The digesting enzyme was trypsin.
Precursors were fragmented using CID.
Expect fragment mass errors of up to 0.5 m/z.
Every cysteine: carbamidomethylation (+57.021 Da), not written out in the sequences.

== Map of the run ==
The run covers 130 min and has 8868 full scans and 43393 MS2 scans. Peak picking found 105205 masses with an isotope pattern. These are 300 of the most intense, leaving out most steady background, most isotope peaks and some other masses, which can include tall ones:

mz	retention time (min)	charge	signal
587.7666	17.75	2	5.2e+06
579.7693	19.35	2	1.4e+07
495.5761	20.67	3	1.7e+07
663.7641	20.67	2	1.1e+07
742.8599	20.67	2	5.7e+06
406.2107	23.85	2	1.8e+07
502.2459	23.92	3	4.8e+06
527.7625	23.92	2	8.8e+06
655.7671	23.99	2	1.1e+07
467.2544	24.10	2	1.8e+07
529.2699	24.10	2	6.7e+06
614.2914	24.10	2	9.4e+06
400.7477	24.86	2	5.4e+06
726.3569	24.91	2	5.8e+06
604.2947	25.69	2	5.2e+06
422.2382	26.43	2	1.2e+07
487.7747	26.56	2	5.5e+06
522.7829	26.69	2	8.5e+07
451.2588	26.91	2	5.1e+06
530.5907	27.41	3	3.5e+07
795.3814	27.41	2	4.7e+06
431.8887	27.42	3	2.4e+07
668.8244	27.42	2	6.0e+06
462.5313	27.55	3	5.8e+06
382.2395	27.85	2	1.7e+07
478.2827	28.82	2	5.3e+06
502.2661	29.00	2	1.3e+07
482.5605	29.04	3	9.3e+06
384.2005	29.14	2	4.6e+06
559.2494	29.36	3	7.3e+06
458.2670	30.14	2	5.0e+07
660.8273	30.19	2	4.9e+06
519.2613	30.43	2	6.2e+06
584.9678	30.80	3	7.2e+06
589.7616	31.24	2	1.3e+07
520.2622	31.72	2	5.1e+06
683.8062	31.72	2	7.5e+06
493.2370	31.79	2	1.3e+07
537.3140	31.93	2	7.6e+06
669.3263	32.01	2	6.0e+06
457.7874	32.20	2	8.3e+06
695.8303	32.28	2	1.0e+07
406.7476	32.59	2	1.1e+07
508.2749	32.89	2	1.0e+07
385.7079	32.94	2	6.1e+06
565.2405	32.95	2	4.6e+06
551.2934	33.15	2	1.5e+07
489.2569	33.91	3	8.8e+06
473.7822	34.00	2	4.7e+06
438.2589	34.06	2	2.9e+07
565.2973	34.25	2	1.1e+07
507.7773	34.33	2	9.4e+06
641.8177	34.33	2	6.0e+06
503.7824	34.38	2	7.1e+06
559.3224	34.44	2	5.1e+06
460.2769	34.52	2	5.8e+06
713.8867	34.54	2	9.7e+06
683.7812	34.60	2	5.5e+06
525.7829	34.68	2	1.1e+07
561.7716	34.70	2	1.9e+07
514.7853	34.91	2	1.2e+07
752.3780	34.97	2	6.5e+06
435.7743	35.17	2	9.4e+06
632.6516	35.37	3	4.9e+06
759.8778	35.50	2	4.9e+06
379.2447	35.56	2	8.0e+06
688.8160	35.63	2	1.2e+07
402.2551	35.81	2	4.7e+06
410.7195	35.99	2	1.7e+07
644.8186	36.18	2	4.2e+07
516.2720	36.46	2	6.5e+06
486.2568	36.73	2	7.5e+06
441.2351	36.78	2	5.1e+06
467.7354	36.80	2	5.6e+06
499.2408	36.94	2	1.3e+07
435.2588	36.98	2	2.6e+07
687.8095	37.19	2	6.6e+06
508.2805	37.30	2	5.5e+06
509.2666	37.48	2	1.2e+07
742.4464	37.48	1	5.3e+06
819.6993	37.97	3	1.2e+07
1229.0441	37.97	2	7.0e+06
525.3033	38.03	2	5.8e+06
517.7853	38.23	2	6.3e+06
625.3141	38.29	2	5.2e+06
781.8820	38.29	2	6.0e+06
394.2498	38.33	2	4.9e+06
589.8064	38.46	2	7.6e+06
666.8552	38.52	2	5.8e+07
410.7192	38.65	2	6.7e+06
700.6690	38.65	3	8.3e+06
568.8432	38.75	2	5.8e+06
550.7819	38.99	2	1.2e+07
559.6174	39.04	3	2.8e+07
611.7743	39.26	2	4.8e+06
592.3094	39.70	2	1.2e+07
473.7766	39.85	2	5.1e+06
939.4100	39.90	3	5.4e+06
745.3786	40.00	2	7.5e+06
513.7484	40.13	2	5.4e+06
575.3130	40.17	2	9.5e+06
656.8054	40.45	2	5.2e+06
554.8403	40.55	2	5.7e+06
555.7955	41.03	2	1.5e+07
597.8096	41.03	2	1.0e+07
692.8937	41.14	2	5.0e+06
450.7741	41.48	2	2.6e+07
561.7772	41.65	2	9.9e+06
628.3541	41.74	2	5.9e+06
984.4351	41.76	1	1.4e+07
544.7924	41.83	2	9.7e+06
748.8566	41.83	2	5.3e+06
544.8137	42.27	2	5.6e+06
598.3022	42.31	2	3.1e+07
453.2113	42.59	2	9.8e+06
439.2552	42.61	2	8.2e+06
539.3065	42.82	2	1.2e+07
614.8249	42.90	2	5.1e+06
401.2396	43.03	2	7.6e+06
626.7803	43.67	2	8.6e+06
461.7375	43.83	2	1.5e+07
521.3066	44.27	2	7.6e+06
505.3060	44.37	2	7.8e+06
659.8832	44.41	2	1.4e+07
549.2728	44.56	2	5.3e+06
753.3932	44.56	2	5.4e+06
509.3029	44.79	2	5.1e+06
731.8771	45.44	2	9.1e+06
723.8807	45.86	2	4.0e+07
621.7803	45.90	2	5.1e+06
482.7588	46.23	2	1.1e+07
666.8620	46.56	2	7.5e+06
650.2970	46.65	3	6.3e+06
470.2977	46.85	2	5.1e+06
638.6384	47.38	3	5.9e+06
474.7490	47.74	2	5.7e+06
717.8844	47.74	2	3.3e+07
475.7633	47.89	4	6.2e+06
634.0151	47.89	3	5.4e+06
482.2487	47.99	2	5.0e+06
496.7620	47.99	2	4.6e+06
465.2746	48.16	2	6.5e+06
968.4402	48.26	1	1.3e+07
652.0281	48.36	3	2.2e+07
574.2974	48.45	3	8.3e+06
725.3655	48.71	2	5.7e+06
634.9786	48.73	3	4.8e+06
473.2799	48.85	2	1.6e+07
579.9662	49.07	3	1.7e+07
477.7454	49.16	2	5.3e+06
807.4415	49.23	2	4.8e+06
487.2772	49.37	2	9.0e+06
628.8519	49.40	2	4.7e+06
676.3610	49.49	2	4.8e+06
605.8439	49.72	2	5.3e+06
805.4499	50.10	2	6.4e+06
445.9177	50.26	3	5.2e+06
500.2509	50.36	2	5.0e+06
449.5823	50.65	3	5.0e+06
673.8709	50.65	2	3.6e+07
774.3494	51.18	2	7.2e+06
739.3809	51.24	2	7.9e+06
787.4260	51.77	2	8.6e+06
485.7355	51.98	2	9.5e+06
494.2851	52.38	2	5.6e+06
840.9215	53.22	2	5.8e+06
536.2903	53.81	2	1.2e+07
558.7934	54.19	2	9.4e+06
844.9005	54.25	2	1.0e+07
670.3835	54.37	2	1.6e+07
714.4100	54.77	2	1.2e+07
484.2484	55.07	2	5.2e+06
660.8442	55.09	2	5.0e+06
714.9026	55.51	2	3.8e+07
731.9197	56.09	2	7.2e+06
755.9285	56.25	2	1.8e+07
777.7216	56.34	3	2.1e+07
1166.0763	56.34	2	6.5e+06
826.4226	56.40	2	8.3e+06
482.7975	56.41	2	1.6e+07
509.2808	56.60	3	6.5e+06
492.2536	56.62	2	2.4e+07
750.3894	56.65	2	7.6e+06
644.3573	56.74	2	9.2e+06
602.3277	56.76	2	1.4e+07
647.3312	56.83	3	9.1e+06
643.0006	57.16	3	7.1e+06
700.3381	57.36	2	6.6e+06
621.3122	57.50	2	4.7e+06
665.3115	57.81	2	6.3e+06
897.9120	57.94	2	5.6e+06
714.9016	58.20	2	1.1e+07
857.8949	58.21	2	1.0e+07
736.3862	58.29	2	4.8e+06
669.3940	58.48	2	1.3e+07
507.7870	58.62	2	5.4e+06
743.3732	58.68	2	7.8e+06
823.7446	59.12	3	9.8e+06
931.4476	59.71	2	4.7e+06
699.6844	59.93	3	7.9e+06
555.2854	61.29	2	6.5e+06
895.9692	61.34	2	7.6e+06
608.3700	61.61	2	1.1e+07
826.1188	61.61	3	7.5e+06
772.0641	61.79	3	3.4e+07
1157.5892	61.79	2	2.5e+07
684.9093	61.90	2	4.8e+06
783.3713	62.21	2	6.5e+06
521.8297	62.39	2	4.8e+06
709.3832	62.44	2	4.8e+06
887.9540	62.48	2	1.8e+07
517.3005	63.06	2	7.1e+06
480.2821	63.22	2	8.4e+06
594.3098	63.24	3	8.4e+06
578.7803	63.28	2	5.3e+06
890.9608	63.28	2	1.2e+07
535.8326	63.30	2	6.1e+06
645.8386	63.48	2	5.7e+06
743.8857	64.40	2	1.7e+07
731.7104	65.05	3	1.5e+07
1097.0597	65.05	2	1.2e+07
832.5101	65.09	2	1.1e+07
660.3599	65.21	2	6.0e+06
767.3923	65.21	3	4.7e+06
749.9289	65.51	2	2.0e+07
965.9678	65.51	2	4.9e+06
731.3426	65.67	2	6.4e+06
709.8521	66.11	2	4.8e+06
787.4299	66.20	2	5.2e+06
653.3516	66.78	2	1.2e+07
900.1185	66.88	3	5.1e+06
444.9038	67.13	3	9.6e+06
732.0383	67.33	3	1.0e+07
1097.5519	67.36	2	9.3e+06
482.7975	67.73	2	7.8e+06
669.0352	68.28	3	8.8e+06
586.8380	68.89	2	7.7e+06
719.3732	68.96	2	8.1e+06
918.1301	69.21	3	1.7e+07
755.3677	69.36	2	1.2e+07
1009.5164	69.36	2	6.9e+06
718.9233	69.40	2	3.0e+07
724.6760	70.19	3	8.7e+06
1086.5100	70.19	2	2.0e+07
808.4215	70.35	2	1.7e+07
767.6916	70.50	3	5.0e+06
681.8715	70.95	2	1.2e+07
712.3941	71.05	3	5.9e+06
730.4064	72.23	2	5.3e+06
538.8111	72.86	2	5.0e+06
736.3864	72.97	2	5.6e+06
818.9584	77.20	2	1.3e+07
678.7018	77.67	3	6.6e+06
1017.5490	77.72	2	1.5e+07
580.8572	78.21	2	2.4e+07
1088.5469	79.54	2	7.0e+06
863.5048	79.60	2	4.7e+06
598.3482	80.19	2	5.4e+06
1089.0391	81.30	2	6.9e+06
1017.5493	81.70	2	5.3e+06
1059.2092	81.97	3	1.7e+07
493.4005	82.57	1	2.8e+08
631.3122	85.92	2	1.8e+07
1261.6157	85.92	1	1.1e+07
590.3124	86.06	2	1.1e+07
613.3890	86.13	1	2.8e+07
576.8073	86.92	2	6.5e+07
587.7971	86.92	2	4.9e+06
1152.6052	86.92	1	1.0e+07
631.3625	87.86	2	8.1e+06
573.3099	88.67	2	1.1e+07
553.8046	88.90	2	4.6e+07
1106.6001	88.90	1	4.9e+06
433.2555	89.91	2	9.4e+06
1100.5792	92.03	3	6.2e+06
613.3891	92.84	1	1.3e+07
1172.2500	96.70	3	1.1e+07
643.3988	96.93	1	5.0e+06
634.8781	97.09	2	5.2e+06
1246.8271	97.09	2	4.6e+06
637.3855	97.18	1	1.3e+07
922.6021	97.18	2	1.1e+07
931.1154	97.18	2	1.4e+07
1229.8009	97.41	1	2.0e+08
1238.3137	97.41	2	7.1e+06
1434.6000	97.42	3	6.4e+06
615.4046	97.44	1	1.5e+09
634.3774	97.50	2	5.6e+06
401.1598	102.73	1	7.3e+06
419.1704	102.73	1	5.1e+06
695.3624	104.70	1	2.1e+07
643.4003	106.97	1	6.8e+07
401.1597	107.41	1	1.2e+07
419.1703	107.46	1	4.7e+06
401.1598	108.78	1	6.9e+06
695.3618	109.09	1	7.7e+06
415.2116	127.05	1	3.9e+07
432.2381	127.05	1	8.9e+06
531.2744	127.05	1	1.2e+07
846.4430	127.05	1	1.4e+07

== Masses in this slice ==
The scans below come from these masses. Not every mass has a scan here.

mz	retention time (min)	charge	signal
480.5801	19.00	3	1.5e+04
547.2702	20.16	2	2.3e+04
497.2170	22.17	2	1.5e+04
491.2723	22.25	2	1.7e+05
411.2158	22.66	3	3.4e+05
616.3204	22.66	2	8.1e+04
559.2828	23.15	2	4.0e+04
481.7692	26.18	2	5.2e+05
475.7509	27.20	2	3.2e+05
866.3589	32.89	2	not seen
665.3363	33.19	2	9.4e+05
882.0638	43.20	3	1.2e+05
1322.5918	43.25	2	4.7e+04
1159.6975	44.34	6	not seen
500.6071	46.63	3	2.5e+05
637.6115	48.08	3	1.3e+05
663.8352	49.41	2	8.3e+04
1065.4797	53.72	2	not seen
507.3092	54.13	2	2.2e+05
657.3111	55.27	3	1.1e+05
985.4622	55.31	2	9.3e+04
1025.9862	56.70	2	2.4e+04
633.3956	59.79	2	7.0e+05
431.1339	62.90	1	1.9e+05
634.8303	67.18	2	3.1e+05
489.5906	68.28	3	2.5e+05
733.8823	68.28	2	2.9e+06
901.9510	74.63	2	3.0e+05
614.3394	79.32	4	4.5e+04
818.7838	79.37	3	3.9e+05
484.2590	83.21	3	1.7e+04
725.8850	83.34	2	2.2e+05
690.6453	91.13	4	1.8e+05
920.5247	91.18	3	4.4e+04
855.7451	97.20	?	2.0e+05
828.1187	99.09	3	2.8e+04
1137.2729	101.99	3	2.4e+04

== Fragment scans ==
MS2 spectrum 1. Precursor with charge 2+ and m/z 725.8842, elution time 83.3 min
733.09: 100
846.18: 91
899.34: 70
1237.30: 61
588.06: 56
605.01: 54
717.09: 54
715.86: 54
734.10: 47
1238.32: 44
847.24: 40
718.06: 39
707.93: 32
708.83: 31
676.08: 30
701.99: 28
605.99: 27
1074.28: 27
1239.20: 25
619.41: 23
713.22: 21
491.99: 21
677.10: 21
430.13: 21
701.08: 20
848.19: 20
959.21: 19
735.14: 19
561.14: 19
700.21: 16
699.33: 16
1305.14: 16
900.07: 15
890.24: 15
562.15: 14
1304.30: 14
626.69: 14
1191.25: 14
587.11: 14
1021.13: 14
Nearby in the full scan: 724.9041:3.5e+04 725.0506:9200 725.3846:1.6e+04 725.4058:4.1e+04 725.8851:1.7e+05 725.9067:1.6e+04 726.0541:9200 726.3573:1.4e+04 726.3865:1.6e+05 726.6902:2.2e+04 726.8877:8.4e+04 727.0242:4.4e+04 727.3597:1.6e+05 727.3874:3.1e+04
Identified fragments:
430.13  y4+
561.14  y5+
676.08  y6+
733.09  y7+
846.18  y8+
959.21  y9+
1074.28  y10+
1237.30  y11+
619.41  y11++
491.99  b4+
605.01  b5+
890.24  b8+
1021.13  b9+
1191.25  b11+
1304.30  b12+
587.11  b5-H2O+
588.06  b5-NH3+
701.08  b6-NH3+
717.09  precursor-H2O++
605.99  b5+ isotope
734.10  y7+ isotope
847.24  y8+ isotope
1238.32  y11+ isotope
Sequences that fit:
#1 NVYDIIGDMGLLK, probability 99%

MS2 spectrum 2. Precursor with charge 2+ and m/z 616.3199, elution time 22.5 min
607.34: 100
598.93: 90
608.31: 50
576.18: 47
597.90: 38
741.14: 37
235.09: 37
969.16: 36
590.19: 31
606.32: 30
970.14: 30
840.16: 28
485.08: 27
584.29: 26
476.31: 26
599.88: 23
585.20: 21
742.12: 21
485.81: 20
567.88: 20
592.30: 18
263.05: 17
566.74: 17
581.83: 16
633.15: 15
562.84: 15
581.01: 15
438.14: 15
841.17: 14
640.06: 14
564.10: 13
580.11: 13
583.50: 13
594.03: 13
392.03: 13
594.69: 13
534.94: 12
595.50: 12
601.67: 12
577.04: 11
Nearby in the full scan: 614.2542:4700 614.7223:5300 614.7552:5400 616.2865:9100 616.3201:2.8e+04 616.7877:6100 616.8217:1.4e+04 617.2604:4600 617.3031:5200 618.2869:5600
Identified fragments:
438.14  y4+
640.06  y6+
741.14  y7+
840.16  y8+
969.16  y9+
485.08  y9++
263.05  b2+
392.03  b3+
235.09  a2+
607.34  precursor-H2O++
742.12  y7+ isotope
841.17  y8+ isotope
Sequences that fit:
#1 YVEVTTTGPHK, probability 99%

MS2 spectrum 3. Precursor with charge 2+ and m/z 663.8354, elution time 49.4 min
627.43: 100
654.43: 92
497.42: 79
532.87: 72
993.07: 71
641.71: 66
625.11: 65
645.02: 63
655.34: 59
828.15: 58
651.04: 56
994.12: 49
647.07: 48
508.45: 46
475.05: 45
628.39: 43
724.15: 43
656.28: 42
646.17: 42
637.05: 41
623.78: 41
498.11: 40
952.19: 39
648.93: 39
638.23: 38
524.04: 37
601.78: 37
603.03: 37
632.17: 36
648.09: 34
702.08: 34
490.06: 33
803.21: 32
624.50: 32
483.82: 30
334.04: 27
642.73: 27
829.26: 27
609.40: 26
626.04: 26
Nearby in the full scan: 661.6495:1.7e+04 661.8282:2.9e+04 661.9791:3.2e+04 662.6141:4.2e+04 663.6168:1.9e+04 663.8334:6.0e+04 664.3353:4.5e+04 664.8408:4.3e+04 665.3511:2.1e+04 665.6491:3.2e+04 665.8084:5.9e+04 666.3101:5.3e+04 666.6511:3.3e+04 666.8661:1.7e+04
Identified fragments:
524.04  y4+
625.11  y5+
724.15  y6+
952.19  y8+
490.06  b5+
702.08  b7+
803.21  b8+
654.43  precursor-H2O++
626.04  y5+ isotope
Sequences that fit:
#1 GFAVDIVTTEM(+15.99)K, probability 90%

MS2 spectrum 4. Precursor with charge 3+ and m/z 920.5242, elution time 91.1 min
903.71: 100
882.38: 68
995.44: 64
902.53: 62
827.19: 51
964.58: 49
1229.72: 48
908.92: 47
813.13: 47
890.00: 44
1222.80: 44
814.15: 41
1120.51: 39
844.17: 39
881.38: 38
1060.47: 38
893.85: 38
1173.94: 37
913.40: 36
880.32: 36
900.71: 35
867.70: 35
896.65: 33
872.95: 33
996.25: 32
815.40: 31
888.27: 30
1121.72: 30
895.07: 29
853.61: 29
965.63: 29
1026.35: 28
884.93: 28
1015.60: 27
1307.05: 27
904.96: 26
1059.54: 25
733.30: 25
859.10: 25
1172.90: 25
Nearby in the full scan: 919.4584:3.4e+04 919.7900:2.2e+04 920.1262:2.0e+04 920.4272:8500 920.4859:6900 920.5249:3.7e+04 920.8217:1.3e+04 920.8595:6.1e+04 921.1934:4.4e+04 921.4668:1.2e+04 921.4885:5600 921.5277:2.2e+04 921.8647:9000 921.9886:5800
Identified fragments:
913.40  y9+
1026.35  y10+
890.00  y17++
995.44  y19++
1059.54  y20++
1222.80  y23++
867.70  b16++
1172.90  b22++
1307.05  b25++
Sequences that fit:
#1 DLSNLVKPDDIVASEHLVTLLAVVAK, probability 90%

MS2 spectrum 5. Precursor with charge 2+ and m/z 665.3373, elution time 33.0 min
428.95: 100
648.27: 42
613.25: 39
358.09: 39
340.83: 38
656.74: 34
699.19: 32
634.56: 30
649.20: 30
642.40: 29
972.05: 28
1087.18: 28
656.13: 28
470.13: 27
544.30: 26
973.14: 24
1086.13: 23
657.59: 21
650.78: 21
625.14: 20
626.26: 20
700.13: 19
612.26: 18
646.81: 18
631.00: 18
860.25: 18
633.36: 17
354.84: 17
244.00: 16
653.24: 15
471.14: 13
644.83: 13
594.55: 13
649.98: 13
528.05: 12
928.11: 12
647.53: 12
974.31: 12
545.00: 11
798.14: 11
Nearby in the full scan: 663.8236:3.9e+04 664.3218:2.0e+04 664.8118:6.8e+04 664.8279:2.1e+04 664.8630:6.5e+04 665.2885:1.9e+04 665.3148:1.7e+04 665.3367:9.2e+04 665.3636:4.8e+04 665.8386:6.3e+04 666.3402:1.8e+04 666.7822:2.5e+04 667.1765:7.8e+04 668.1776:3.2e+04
Identified fragments:
244.00  y2+
358.09  y3+
528.05  y5+
642.40  y6+
699.19  y7+
798.14  y8+
631.00  b6+
1086.13  b11+
625.14  y6-NH3+
656.13  precursor-H2O++
700.13  y7+ isotope
Sequences that fit:
#1 SDSLEVGNAVNPK, probability 98%

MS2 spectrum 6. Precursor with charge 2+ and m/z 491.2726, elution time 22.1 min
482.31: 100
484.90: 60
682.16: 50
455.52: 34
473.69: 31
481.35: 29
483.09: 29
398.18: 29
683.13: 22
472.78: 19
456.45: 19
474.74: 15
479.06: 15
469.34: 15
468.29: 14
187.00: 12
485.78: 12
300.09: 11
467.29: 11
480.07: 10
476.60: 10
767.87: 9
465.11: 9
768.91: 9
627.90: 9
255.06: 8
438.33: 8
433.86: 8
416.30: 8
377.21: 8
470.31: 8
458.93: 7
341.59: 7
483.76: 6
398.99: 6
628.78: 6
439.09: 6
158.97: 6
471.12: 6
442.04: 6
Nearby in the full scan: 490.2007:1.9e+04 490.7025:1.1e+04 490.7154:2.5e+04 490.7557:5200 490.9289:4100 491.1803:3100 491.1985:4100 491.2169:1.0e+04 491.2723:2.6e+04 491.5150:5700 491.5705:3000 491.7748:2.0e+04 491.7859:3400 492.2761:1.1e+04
Identified fragments: none
Sequences that fit: unidentified

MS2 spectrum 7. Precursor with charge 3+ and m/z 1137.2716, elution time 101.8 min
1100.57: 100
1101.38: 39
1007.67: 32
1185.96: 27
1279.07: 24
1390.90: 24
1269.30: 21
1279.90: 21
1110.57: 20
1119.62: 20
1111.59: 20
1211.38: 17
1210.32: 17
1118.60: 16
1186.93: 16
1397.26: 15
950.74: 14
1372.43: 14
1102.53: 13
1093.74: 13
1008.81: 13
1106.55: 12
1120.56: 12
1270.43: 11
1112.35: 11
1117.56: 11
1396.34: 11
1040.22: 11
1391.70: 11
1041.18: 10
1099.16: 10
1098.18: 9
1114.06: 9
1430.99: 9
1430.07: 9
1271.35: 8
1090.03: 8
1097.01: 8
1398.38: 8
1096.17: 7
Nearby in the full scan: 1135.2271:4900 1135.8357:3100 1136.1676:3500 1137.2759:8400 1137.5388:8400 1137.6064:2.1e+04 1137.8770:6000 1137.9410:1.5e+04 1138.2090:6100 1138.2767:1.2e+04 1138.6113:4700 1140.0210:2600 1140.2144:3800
Identified fragments:
1007.67  y19++
1100.57  y20++
1040.22  b12+
1210.32  b14+
1396.34  b15+
1119.62  b23++
Sequences that fit:
#1 GGLGEQVAASGIAVWNPAFDVTPANLITGIITEK, probability 60%
#2 something unlisted, probability 40%

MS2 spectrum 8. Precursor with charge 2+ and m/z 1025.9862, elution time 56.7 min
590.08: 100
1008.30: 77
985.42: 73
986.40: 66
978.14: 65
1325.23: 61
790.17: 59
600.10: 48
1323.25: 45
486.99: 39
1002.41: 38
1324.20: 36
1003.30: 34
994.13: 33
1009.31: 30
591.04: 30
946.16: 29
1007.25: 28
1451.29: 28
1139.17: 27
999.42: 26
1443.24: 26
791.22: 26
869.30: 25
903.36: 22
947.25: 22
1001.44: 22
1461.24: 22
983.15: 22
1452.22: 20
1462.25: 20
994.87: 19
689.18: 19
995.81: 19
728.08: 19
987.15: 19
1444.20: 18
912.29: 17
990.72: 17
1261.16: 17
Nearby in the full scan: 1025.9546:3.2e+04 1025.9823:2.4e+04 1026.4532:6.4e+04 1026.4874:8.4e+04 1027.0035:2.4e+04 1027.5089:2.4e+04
Identified fragments:
590.08  y5+
689.18  y6+
790.17  y7+
903.36  y8+
600.10  b5+
591.04  y5+ isotope
791.22  y7+ isotope
Sequences that fit:
#1 DELLESGM(+15.99)ADALTVSAEQR, probability 90%

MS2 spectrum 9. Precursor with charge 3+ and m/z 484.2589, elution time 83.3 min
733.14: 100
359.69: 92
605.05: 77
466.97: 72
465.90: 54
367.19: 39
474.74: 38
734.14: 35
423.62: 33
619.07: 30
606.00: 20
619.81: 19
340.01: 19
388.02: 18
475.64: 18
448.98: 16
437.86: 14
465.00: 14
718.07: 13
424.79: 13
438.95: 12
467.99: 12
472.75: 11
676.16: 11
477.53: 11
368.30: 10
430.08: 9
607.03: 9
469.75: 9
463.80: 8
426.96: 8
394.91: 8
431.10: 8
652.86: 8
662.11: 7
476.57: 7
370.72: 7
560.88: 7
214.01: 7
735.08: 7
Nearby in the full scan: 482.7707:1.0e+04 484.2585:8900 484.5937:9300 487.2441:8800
Same neutral mass as scan 1, in a different charge state and at about the same time. The peaks in common include that scan's b5+, y4+, y6+, y7+ and y11++.
Identified fragments:
430.08  y4+
676.16  y6+
733.14  y7+
367.19  y7++
423.62  y8++
619.07  y11++
214.01  b2+
605.05  b5+
718.07  b6+
359.69  b6++
388.02  b7++
652.86  b12++
606.00  b5+ isotope
734.14  y7+ isotope
Sequences that fit:
#1 NVYDIIGDMGLLK, probability 99%

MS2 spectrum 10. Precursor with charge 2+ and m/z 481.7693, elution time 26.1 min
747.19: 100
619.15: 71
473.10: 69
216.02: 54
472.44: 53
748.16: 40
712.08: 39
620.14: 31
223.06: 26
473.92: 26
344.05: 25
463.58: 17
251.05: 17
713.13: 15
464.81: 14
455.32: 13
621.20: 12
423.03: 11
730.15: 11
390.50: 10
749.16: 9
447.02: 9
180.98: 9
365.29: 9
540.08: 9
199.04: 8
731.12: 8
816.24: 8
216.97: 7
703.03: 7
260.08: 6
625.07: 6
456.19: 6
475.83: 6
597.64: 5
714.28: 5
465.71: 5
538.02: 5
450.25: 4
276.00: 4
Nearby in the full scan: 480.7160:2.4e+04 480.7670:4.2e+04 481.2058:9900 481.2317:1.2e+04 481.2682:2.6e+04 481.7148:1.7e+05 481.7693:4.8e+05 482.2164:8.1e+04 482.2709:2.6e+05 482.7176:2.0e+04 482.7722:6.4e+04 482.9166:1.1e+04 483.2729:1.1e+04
Identified fragments:
260.08  y2+
423.03  y3+
619.15  y5+
747.19  y6+
216.02  b2+
344.05  b3+
540.08  b5+
703.03  b6+
816.24  b7+
730.15  y6-NH3+
199.04  b2-NH3+
472.44  precursor-H2O++
620.14  y5+ isotope
748.16  y6+ isotope
Sequences that fit:
#1 SQQPVYLK, probability 60%
#2 something unlisted, probability 40%

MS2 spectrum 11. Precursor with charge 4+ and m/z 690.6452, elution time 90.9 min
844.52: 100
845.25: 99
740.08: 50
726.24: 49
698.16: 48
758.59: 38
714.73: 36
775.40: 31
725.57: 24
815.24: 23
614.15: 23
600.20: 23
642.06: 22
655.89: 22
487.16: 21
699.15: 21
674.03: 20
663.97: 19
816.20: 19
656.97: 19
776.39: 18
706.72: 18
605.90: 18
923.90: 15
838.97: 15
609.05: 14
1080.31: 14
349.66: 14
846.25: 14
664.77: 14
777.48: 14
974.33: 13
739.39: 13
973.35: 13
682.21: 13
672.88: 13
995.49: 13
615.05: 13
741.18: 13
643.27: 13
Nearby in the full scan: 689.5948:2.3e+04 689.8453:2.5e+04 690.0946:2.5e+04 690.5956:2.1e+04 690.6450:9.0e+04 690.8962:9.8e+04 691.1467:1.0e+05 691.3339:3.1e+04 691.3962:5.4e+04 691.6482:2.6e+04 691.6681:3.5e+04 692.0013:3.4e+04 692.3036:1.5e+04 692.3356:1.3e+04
Identified fragments:
487.16  y5+
600.20  y6+
726.24  y14++
775.40  y15++
995.49  y19++
706.72  y20+++
740.08  y21+++
844.52  y24+++
642.06  b6+
605.90  b11++
923.90  b17++
973.35  b18++
758.59  b21+++
614.15  a6+
1080.31  b20++ or b10-NH3+
Sequences that fit:
#1 DLSNLVKPDDIVASEHLVTLLAVVAK, probability 90%

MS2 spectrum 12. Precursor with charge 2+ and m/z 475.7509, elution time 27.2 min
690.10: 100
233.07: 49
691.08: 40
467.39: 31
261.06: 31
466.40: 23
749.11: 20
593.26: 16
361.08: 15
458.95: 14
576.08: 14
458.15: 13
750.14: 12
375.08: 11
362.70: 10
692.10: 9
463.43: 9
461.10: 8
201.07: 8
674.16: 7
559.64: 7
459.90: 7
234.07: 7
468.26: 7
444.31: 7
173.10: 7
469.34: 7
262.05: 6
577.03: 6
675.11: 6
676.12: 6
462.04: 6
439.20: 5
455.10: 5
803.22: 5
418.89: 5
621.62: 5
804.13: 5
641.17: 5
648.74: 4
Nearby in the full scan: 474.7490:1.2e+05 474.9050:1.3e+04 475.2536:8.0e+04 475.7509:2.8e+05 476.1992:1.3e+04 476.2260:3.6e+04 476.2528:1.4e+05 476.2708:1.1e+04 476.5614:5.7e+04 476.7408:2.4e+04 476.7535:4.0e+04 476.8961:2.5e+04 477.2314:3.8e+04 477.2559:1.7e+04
Identified fragments:
461.10  y4+
576.08  y5+
690.10  y6+
803.22  y7+
375.08  b3+
233.07  a2+
261.06  y2+ or b2+
466.40  precursor-H2O++
577.03  y5+ isotope
691.08  y6+ isotope
Sequences that fit:
#1 FLNDTVNK, probability 98%

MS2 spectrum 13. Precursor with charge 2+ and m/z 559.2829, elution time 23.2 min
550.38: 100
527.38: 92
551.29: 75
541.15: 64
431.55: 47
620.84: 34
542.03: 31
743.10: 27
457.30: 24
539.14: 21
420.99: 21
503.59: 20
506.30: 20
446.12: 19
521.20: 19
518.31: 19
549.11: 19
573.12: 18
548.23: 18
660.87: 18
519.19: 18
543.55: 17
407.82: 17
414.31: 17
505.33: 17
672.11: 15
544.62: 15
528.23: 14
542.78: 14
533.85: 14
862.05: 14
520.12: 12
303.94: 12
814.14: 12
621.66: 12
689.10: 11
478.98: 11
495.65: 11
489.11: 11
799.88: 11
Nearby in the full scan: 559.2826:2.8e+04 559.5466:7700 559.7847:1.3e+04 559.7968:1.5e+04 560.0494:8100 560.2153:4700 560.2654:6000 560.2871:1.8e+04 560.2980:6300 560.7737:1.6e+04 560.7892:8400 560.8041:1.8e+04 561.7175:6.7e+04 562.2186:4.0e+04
Identified fragments:
573.12  y4+
672.11  y5+
743.10  y6+
814.14  y7+
407.82  y7++
457.30  y8++
303.94  b3+
446.12  b5+
550.38  precursor-H2O++
Sequences that fit:
#1 GFVAAVNHM(+15.99)R, probability 65%
#2 something unlisted, probability 35%

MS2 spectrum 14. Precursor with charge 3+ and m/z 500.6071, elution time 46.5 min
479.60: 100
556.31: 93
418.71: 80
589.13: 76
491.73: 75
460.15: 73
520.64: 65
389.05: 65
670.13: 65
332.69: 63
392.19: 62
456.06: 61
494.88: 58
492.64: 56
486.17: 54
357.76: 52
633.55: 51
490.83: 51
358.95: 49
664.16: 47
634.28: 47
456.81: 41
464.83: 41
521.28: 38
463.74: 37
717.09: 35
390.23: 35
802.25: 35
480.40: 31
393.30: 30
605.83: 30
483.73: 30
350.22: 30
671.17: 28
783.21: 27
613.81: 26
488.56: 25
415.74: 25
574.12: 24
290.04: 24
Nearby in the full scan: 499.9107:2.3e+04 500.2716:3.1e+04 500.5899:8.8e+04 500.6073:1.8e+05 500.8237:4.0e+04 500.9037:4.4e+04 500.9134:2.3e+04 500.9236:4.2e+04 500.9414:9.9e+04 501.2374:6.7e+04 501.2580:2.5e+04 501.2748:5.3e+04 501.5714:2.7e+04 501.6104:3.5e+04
Identified fragments:
290.04  y2+
389.05  y3+
460.15  y4+
589.13  y5+
717.09  y6+
415.74  y7++
670.13  b6+
783.21  b7+
392.19  b7++
456.06  b8++
520.64  b9++
556.31  b10++
605.83  b11++
350.22  y6-H2O++
671.17  b6+ isotope
Sequences that fit:
#1 KAEIEVLQEAVDR, probability 99%

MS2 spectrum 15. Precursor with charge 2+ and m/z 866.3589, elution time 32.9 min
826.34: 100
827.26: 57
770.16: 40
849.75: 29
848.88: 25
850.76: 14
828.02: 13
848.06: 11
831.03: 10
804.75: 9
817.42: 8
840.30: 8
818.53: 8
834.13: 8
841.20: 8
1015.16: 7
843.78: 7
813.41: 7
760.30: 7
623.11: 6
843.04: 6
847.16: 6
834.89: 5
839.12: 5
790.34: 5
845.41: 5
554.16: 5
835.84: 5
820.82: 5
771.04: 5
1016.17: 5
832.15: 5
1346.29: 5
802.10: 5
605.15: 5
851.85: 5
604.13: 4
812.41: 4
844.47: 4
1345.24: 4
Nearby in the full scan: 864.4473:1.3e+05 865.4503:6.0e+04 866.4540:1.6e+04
Identified fragments: none
Sequences that fit: unknown

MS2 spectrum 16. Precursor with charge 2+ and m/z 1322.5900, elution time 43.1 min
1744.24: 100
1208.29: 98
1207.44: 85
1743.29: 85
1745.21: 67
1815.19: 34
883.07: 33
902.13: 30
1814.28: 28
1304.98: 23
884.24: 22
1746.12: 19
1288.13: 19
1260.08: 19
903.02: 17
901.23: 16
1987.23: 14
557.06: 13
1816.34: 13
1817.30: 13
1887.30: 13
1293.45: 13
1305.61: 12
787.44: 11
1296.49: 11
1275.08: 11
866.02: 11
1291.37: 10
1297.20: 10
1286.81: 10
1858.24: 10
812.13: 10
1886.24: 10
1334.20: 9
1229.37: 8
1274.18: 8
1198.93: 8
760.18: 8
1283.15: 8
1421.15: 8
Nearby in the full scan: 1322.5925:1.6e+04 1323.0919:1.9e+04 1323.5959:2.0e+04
Identified fragments:
787.44  y7+
902.13  y8+
1207.44  y23++
901.23  b10+
812.13  b9-H2O+
557.06  b6+ or y5+
903.02  y8+ isotope
Sequences that fit:
#1 TEPSAATTAAPEEEEEVDETGVEPR, probability 90%

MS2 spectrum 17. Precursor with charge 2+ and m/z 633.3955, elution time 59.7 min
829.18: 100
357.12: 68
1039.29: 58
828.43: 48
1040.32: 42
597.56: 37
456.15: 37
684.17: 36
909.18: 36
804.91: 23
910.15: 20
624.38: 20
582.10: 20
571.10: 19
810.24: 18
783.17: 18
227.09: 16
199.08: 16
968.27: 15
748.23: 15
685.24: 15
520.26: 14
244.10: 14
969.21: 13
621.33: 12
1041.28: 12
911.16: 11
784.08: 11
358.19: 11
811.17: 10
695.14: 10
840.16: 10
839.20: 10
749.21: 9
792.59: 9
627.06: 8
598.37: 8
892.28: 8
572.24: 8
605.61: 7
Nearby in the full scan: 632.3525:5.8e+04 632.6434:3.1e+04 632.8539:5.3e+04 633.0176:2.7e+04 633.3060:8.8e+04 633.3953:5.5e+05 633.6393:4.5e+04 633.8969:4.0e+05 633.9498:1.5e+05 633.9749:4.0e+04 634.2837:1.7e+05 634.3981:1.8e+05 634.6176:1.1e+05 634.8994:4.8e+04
Identified fragments:
357.12  y3+
456.15  y4+
571.10  y5+
684.17  y6+
783.17  y7+
968.27  y9+
1039.29  y10+
520.26  y10++
227.09  b2+
582.10  b6+
695.14  b7+
810.24  b8+
909.18  b9+
892.28  b9-NH3+
199.08  a2+
624.38  precursor-H2O++
358.19  y3+ isotope
572.24  y5+ isotope
685.24  y6+ isotope
784.08  y7+ isotope
811.17  b8+ isotope
910.15  b9+ isotope
1040.32  y10+ isotope
Sequences that fit:
#1 LIAGQVLDVPLK, probability 99%

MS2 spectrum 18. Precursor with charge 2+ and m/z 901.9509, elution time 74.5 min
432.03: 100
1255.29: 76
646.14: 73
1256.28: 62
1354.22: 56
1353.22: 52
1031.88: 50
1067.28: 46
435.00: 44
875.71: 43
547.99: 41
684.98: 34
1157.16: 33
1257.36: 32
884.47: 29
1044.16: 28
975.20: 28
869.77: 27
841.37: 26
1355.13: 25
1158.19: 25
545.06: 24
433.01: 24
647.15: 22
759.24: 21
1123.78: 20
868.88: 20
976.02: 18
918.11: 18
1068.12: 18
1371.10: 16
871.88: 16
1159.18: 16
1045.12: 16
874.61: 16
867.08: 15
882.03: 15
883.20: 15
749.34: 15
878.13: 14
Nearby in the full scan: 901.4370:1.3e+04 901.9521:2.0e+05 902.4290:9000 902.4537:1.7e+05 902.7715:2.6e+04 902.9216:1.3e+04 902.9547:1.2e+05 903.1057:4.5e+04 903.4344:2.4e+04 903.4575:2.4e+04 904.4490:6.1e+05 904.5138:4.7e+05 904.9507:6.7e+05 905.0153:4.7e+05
Identified fragments:
432.03  y4+
545.06  y5+
646.14  y6+
759.24  y7+
1255.29  y12+
684.98  y13++
749.34  y14++
435.00  b3+
547.99  b4+
1044.16  b9+
1157.16  b10+
433.01  y4+ isotope
647.15  y6+ isotope
1045.12  b9+ isotope
1256.28  y12+ isotope
Sequences that fit:
#1 (+27.99)-NYELPDGQVITIGAER, probability 85%
#2 something unlisted, probability 15%

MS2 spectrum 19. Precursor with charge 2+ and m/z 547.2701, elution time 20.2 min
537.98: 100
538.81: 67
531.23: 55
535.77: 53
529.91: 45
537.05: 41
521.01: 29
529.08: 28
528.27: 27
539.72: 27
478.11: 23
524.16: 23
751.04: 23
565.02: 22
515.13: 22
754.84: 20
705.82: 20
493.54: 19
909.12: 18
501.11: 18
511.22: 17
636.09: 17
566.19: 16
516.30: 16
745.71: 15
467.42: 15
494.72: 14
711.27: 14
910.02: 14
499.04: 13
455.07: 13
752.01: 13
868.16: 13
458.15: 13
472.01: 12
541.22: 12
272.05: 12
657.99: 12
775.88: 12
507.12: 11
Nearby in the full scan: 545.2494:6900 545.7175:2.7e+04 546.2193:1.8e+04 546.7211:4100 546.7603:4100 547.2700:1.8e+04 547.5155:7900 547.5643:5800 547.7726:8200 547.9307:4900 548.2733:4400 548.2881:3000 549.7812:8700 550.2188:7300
Identified fragments:
478.11  y4+
565.02  y5+
636.09  y6+
751.04  y7+
909.12  y9+
455.07  y9++
272.05  b3+
458.15  b5+
529.08  b6+
537.98  precursor-H2O++
752.01  y7+ isotope
910.02  y9+ isotope
Sequences that fit:
#1 IASADASGM(+15.99)VR, probability 99%

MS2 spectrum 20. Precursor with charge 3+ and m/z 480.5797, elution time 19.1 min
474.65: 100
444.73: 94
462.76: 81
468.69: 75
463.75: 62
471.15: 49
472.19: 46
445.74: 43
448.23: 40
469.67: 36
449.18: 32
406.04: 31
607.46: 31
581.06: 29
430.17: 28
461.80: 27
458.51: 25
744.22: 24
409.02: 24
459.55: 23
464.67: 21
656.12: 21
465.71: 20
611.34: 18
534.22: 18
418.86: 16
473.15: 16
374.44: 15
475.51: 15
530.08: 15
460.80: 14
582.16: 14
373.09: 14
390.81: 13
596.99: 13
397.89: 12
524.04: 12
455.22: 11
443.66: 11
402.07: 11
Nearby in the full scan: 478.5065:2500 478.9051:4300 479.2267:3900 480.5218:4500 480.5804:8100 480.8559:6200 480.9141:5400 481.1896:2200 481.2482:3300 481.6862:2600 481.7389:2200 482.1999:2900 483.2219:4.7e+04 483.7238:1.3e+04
Identified fragments:
402.07  y3+
534.22  y9++
406.04  b7++
611.34  y5-H2O+
373.09  b3+ or y6++
474.65  precursor-H2O+++
Sequences that fit:
#1 KEDSHVDVQVQR, probability 98%

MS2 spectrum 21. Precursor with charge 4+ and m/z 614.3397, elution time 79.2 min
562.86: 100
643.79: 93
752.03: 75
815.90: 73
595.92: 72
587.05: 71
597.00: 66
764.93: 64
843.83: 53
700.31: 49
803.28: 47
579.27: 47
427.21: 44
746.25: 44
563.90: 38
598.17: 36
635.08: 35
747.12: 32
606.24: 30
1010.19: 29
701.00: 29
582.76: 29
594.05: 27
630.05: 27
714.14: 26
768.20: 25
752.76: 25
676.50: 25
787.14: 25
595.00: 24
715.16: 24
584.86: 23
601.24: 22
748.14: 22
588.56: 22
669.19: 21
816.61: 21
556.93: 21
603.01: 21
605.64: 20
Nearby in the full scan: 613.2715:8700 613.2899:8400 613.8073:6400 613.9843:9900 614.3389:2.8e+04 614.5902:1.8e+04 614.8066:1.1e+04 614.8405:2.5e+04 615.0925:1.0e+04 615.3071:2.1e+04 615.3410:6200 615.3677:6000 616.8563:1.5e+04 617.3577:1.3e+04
Identified fragments:
587.05  y11++
643.79  y12++
700.31  y13++
764.93  y14++
843.83  y16++
427.21  b4+
584.86  b11++
Sequences that fit:
#1 SLLLELVSAELNPETGSEKPTVK, probability 90%

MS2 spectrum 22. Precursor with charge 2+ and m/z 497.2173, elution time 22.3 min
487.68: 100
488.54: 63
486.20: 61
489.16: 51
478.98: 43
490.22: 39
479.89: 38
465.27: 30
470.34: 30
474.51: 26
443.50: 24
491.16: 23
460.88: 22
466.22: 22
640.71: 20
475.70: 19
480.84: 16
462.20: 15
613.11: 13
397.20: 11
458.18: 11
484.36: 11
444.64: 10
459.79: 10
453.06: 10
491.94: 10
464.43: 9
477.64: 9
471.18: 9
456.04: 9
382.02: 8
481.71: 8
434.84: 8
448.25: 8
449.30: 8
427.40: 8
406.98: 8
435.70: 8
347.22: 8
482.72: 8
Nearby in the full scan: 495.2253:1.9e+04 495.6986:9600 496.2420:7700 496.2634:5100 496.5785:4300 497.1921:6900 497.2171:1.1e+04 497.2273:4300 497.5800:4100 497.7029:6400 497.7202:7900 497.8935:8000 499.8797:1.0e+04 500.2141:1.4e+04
Identified fragments: none
Sequences that fit: unknown

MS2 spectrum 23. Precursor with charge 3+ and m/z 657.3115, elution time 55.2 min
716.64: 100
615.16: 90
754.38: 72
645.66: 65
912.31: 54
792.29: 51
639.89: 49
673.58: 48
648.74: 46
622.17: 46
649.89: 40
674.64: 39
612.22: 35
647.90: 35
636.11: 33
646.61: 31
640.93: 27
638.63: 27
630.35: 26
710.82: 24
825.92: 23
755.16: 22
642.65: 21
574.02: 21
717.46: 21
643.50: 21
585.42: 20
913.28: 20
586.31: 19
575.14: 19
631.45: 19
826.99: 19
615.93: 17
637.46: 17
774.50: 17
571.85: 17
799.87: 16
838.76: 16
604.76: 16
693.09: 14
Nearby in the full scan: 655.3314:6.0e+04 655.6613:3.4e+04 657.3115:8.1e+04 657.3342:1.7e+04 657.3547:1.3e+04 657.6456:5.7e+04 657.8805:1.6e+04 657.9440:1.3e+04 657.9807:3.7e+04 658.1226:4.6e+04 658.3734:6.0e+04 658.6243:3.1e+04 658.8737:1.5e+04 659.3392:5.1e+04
Identified fragments:
622.17  y5+
912.31  y16++ or b16++
Sequences that fit:
#1 M(+15.99)EDLSSQLQTQAAEQFK, probability 90%

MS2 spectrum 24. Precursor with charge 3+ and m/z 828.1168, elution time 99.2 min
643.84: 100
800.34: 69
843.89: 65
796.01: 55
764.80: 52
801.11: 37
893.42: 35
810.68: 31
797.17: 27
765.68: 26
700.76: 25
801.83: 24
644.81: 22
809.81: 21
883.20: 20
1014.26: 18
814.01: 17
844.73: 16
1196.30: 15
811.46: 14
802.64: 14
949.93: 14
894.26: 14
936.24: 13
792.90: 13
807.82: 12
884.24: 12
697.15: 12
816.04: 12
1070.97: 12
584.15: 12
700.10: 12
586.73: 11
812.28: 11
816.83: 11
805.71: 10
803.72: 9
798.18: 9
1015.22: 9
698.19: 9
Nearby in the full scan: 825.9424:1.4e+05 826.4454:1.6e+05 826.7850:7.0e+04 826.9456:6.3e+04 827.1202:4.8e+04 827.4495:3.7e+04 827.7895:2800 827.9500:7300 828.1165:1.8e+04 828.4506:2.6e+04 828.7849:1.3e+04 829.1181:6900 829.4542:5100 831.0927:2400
Identified fragments:
586.73  y11++
643.84  y12++
700.10  y13++
764.80  y14++
800.34  y15++
843.89  y16++
893.42  y17++
949.93  y18++
1014.26  y19++
1070.97  y20++
584.15  b5+
697.15  b6+
796.01  b7+
883.20  b8+
1196.30  b11+
936.24  b9-H2O+
797.17  b7+ isotope
884.24  b8+ isotope
Sequences that fit:
#1 (+27.99)-SLLLELVSAELNPETGSEKPTVK, probability 40%
#2 something unlisted, probability 60%

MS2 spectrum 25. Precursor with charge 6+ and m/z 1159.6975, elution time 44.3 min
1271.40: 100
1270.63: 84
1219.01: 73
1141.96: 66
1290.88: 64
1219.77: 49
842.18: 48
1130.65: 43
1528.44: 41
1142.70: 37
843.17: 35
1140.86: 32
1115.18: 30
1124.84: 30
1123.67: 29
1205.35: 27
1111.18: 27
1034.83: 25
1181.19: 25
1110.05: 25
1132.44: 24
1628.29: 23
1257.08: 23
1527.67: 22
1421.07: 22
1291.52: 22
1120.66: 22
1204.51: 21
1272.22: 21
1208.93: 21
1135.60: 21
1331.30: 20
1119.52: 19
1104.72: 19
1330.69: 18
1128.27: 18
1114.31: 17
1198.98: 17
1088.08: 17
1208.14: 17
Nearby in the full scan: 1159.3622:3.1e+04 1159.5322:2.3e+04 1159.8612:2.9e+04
Identified fragments: none
Sequences that fit: unassigned

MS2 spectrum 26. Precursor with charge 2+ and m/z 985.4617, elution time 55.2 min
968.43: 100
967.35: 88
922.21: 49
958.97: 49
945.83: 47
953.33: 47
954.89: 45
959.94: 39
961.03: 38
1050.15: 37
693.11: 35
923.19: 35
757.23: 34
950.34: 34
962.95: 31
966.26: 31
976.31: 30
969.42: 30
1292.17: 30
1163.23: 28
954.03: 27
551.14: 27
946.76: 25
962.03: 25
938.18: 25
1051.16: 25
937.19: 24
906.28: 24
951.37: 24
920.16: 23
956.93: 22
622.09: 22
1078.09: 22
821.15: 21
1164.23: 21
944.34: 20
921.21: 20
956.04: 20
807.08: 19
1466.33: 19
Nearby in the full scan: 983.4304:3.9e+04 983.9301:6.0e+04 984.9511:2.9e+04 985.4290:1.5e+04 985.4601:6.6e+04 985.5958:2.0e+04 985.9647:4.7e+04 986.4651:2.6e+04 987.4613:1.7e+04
Identified fragments:
551.14  y4+
622.09  y5+
693.11  y6+
821.15  y7+
922.21  y8+
1050.15  y9+
1163.23  y10+
807.08  b7+
920.16  b8+
976.31  precursor-H2O++
923.19  y8+ isotope
1051.16  y9+ isotope
1164.23  y10+ isotope
Sequences that fit:
#1 M(+15.99)EDLSSQLQTQAAEQFK, probability 90%

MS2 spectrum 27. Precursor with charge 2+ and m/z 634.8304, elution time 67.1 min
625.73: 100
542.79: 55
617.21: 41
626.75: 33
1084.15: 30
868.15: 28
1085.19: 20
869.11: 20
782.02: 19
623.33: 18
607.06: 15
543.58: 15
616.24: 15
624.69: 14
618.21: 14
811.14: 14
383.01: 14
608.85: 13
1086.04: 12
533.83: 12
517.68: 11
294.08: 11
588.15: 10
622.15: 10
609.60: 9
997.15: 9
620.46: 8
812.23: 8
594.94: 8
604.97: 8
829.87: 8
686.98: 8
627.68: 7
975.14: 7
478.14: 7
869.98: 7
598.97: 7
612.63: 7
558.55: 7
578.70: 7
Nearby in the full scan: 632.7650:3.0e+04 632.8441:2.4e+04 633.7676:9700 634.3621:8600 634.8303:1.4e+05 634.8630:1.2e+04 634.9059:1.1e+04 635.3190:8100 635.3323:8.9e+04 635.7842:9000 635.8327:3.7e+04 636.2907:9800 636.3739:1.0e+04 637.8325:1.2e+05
Identified fragments:
294.08  y2+
478.14  y4+
607.06  y5+
811.14  y7+
868.15  y8+
997.15  y9+
1084.15  y10+
542.79  y10++
598.97  y11++
975.14  b10+
383.01  b4-H2O+
625.73  precursor-H2O++
812.23  y7+ isotope
869.11  y8+ isotope
1085.19  y10+ isotope
Sequences that fit:
#1 ALSEGGFEALFK, probability 99%

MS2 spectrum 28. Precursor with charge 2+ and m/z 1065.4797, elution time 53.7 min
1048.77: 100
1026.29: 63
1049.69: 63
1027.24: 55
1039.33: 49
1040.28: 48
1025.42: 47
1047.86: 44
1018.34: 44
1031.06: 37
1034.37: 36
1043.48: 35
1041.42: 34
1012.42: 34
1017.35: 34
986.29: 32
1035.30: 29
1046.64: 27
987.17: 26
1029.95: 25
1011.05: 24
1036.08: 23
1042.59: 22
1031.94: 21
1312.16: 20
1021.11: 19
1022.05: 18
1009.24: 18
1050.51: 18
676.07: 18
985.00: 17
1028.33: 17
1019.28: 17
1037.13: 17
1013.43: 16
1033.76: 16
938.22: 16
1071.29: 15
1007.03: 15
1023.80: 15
Identified fragments:
938.22  y9+
Sequences that fit:
#1 TFADDVAVDEEGNAYVTDAK, probability 60%
#2 something unlisted, probability 40%

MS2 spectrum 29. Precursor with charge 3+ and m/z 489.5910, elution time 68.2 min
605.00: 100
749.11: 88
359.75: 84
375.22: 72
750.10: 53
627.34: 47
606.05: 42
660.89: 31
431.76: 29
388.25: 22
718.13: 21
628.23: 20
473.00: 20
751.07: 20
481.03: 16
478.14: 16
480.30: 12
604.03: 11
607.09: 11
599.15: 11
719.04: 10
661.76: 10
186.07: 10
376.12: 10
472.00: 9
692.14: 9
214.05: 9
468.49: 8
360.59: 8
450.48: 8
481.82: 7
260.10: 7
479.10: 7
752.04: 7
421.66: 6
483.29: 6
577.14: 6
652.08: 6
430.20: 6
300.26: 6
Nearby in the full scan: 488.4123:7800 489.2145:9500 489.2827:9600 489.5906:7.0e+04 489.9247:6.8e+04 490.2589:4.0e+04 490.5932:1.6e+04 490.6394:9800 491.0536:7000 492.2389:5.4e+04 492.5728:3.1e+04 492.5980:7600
Relative to scan 9, this peptide measures about 16.00 Da heavier. The peaks in common include scan 9's b2+, b5+, b6+, b6++, b7++ and y4+. Moved by the same mass, divided by the ion's charge: that scan's b12++ to 660.89, y6+ to 692.14, y7+ to 749.11, y7++ to 375.22, y8++ to 431.76.
Identified fragments:
260.10  y2+
430.20  y4+
577.14  y5+
692.14  y6+
749.11  y7+
375.22  y7++
431.76  y8++
627.34  y11++
214.05  b2+
605.00  b5+
718.13  b6+
359.75  b6++
388.25  b7++
604.03  b11++
660.89  b12++
606.05  b5+ isotope
719.04  b6+ isotope
750.10  y7+ isotope
Sequences that fit:
#1 NVYDIIGDM(+15.99)GLLK, probability 99%

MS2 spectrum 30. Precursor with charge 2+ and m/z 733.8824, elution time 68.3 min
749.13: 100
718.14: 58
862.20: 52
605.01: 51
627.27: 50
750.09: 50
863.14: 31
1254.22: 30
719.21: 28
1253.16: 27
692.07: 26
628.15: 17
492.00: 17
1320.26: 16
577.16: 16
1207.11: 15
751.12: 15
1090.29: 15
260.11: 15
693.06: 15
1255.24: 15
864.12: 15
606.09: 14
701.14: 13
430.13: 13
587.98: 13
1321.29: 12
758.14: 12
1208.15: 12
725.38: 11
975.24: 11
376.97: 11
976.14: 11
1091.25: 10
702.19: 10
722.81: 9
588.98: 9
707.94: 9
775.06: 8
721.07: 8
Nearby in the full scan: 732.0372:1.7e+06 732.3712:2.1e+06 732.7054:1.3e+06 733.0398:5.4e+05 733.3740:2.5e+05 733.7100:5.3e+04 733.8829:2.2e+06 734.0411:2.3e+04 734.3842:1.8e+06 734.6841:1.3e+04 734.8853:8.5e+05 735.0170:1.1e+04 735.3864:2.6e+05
Same neutral mass as scan 29, at another charge and at about the same time. Recurring here: scan 29's b5+, b6+, y2+, y4+, y5+, y6+, y7+ and y11++.
Identified fragments:
260.11  y2+
430.13  y4+
577.16  y5+
692.07  y6+
749.13  y7+
862.20  y8+
975.24  y9+
1090.29  y10+
627.27  y11++
376.97  b3+
492.00  b4+
605.01  b5+
718.14  b6+
775.06  b7+
1320.26  b12+
587.98  b5-NH3+
701.14  b6-NH3+
758.14  b7-NH3+
606.09  b5+ isotope
693.06  y6+ isotope
719.21  b6+ isotope
750.09  y7+ isotope
863.14  y8+ isotope
1091.25  y10+ isotope
1321.29  b12+ isotope
Sequences that fit:
#1 NVYDIIGDM(+15.99)GLLK, probability 99%

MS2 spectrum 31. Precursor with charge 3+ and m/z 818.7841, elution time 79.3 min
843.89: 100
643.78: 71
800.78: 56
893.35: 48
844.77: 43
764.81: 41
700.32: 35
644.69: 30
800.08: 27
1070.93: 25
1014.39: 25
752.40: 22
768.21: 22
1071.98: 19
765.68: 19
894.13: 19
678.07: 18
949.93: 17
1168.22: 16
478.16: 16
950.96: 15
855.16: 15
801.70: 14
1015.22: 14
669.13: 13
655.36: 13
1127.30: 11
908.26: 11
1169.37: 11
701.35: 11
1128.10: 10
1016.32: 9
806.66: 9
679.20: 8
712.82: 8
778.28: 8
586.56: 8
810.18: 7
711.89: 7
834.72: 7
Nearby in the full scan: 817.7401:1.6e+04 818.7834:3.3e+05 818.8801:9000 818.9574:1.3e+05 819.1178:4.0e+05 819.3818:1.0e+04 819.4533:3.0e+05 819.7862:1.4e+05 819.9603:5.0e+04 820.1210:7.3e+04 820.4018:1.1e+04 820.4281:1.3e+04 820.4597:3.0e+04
The same neutral mass as scan 21, at another charge and at about the same time. Recurring here: that scan's y11++, y12++, y13++, y14++ and y16++.
Identified fragments:
586.56  y11++
643.78  y12++
700.32  y13++
764.81  y14++
800.78  y15++
843.89  y16++
893.35  y17++
949.93  y18++
1014.39  y19++
1070.93  y20++
1127.30  y21++
669.13  b6+
768.21  b7+
855.16  b8+
834.72  y16-H2O++
908.26  b9-H2O+
Sequences that fit:
#1 SLLLELVSAELNPETGSEKPTVK, probability 99%

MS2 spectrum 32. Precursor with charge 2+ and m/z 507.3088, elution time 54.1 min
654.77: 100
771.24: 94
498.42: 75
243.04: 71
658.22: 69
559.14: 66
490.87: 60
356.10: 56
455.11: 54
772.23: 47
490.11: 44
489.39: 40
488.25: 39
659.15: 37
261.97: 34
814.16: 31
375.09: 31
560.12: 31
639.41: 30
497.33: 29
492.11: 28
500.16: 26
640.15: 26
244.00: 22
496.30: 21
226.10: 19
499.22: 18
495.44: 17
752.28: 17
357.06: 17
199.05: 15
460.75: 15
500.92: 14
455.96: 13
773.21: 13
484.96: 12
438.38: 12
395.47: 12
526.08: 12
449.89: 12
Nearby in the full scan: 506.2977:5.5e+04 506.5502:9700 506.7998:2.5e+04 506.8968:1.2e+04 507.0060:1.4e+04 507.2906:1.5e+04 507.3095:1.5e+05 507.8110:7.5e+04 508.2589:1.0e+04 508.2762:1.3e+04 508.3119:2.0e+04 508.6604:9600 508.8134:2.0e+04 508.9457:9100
Identified fragments:
261.97  y2+
375.09  y3+
488.25  y4+
559.14  y5+
658.22  y6+
771.24  y7+
243.04  b2+
356.10  b3+
455.11  b4+
526.08  b5+
639.41  b6+
752.28  b7+
226.10  b2-NH3+
498.42  precursor-H2O++
357.06  b3+ isotope
455.96  b4+ isotope
560.12  y5+ isotope
659.15  y6+ isotope
772.23  y7+ isotope
Sequences that fit:
#1 NQLVALLSR, probability 99%

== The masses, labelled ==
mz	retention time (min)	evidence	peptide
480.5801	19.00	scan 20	KEDSHVDVQVQR
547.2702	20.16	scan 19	IASADASGM(+15.99)VR
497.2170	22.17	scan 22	not assigned
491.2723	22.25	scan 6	not assigned
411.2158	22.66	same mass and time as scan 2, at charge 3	YVEVTTTGPHK
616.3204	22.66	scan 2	YVEVTTTGPHK
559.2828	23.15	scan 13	GFVAAVNHM(+15.99)R (uncertain)
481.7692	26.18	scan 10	SQQPVYLK (uncertain)
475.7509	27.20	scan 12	FLNDTVNK
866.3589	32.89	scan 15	not assigned
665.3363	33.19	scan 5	SDSLEVGNAVNPK
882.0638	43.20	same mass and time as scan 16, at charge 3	TEPSAATTAAPEEEEEVDETGVEPR
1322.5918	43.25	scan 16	TEPSAATTAAPEEEEEVDETGVEPR
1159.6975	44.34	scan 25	not assigned
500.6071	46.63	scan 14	KAEIEVLQEAVDR
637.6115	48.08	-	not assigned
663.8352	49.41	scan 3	GFAVDIVTTEM(+15.99)K
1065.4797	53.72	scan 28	TFADDVAVDEEGNAYVTDAK (uncertain)
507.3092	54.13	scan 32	NQLVALLSR
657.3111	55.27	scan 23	M(+15.99)EDLSSQLQTQAAEQFK
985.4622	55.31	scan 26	M(+15.99)EDLSSQLQTQAAEQFK
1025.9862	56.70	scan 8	DELLESGM(+15.99)ADALTVSAEQR
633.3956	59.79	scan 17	LIAGQVLDVPLK
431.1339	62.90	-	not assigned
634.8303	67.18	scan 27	ALSEGGFEALFK
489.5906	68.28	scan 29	NVYDIIGDM(+15.99)GLLK
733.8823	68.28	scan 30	NVYDIIGDM(+15.99)GLLK
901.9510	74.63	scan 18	(+27.99)-NYELPDGQVITIGAER
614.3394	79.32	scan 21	SLLLELVSAELNPETGSEKPTVK
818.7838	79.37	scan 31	SLLLELVSAELNPETGSEKPTVK
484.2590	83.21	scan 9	NVYDIIGDMGLLK
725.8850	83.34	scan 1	NVYDIIGDMGLLK
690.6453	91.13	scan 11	DLSNLVKPDDIVASEHLVTLLAVVAK
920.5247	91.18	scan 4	DLSNLVKPDDIVASEHLVTLLAVVAK
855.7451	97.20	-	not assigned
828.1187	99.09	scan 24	(+27.99)-SLLLELVSAELNPETGSEKPTVK (only a guess)
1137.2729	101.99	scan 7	GGLGEQVAASGIAVWNPAFDVTPANLITGIITEK (uncertain)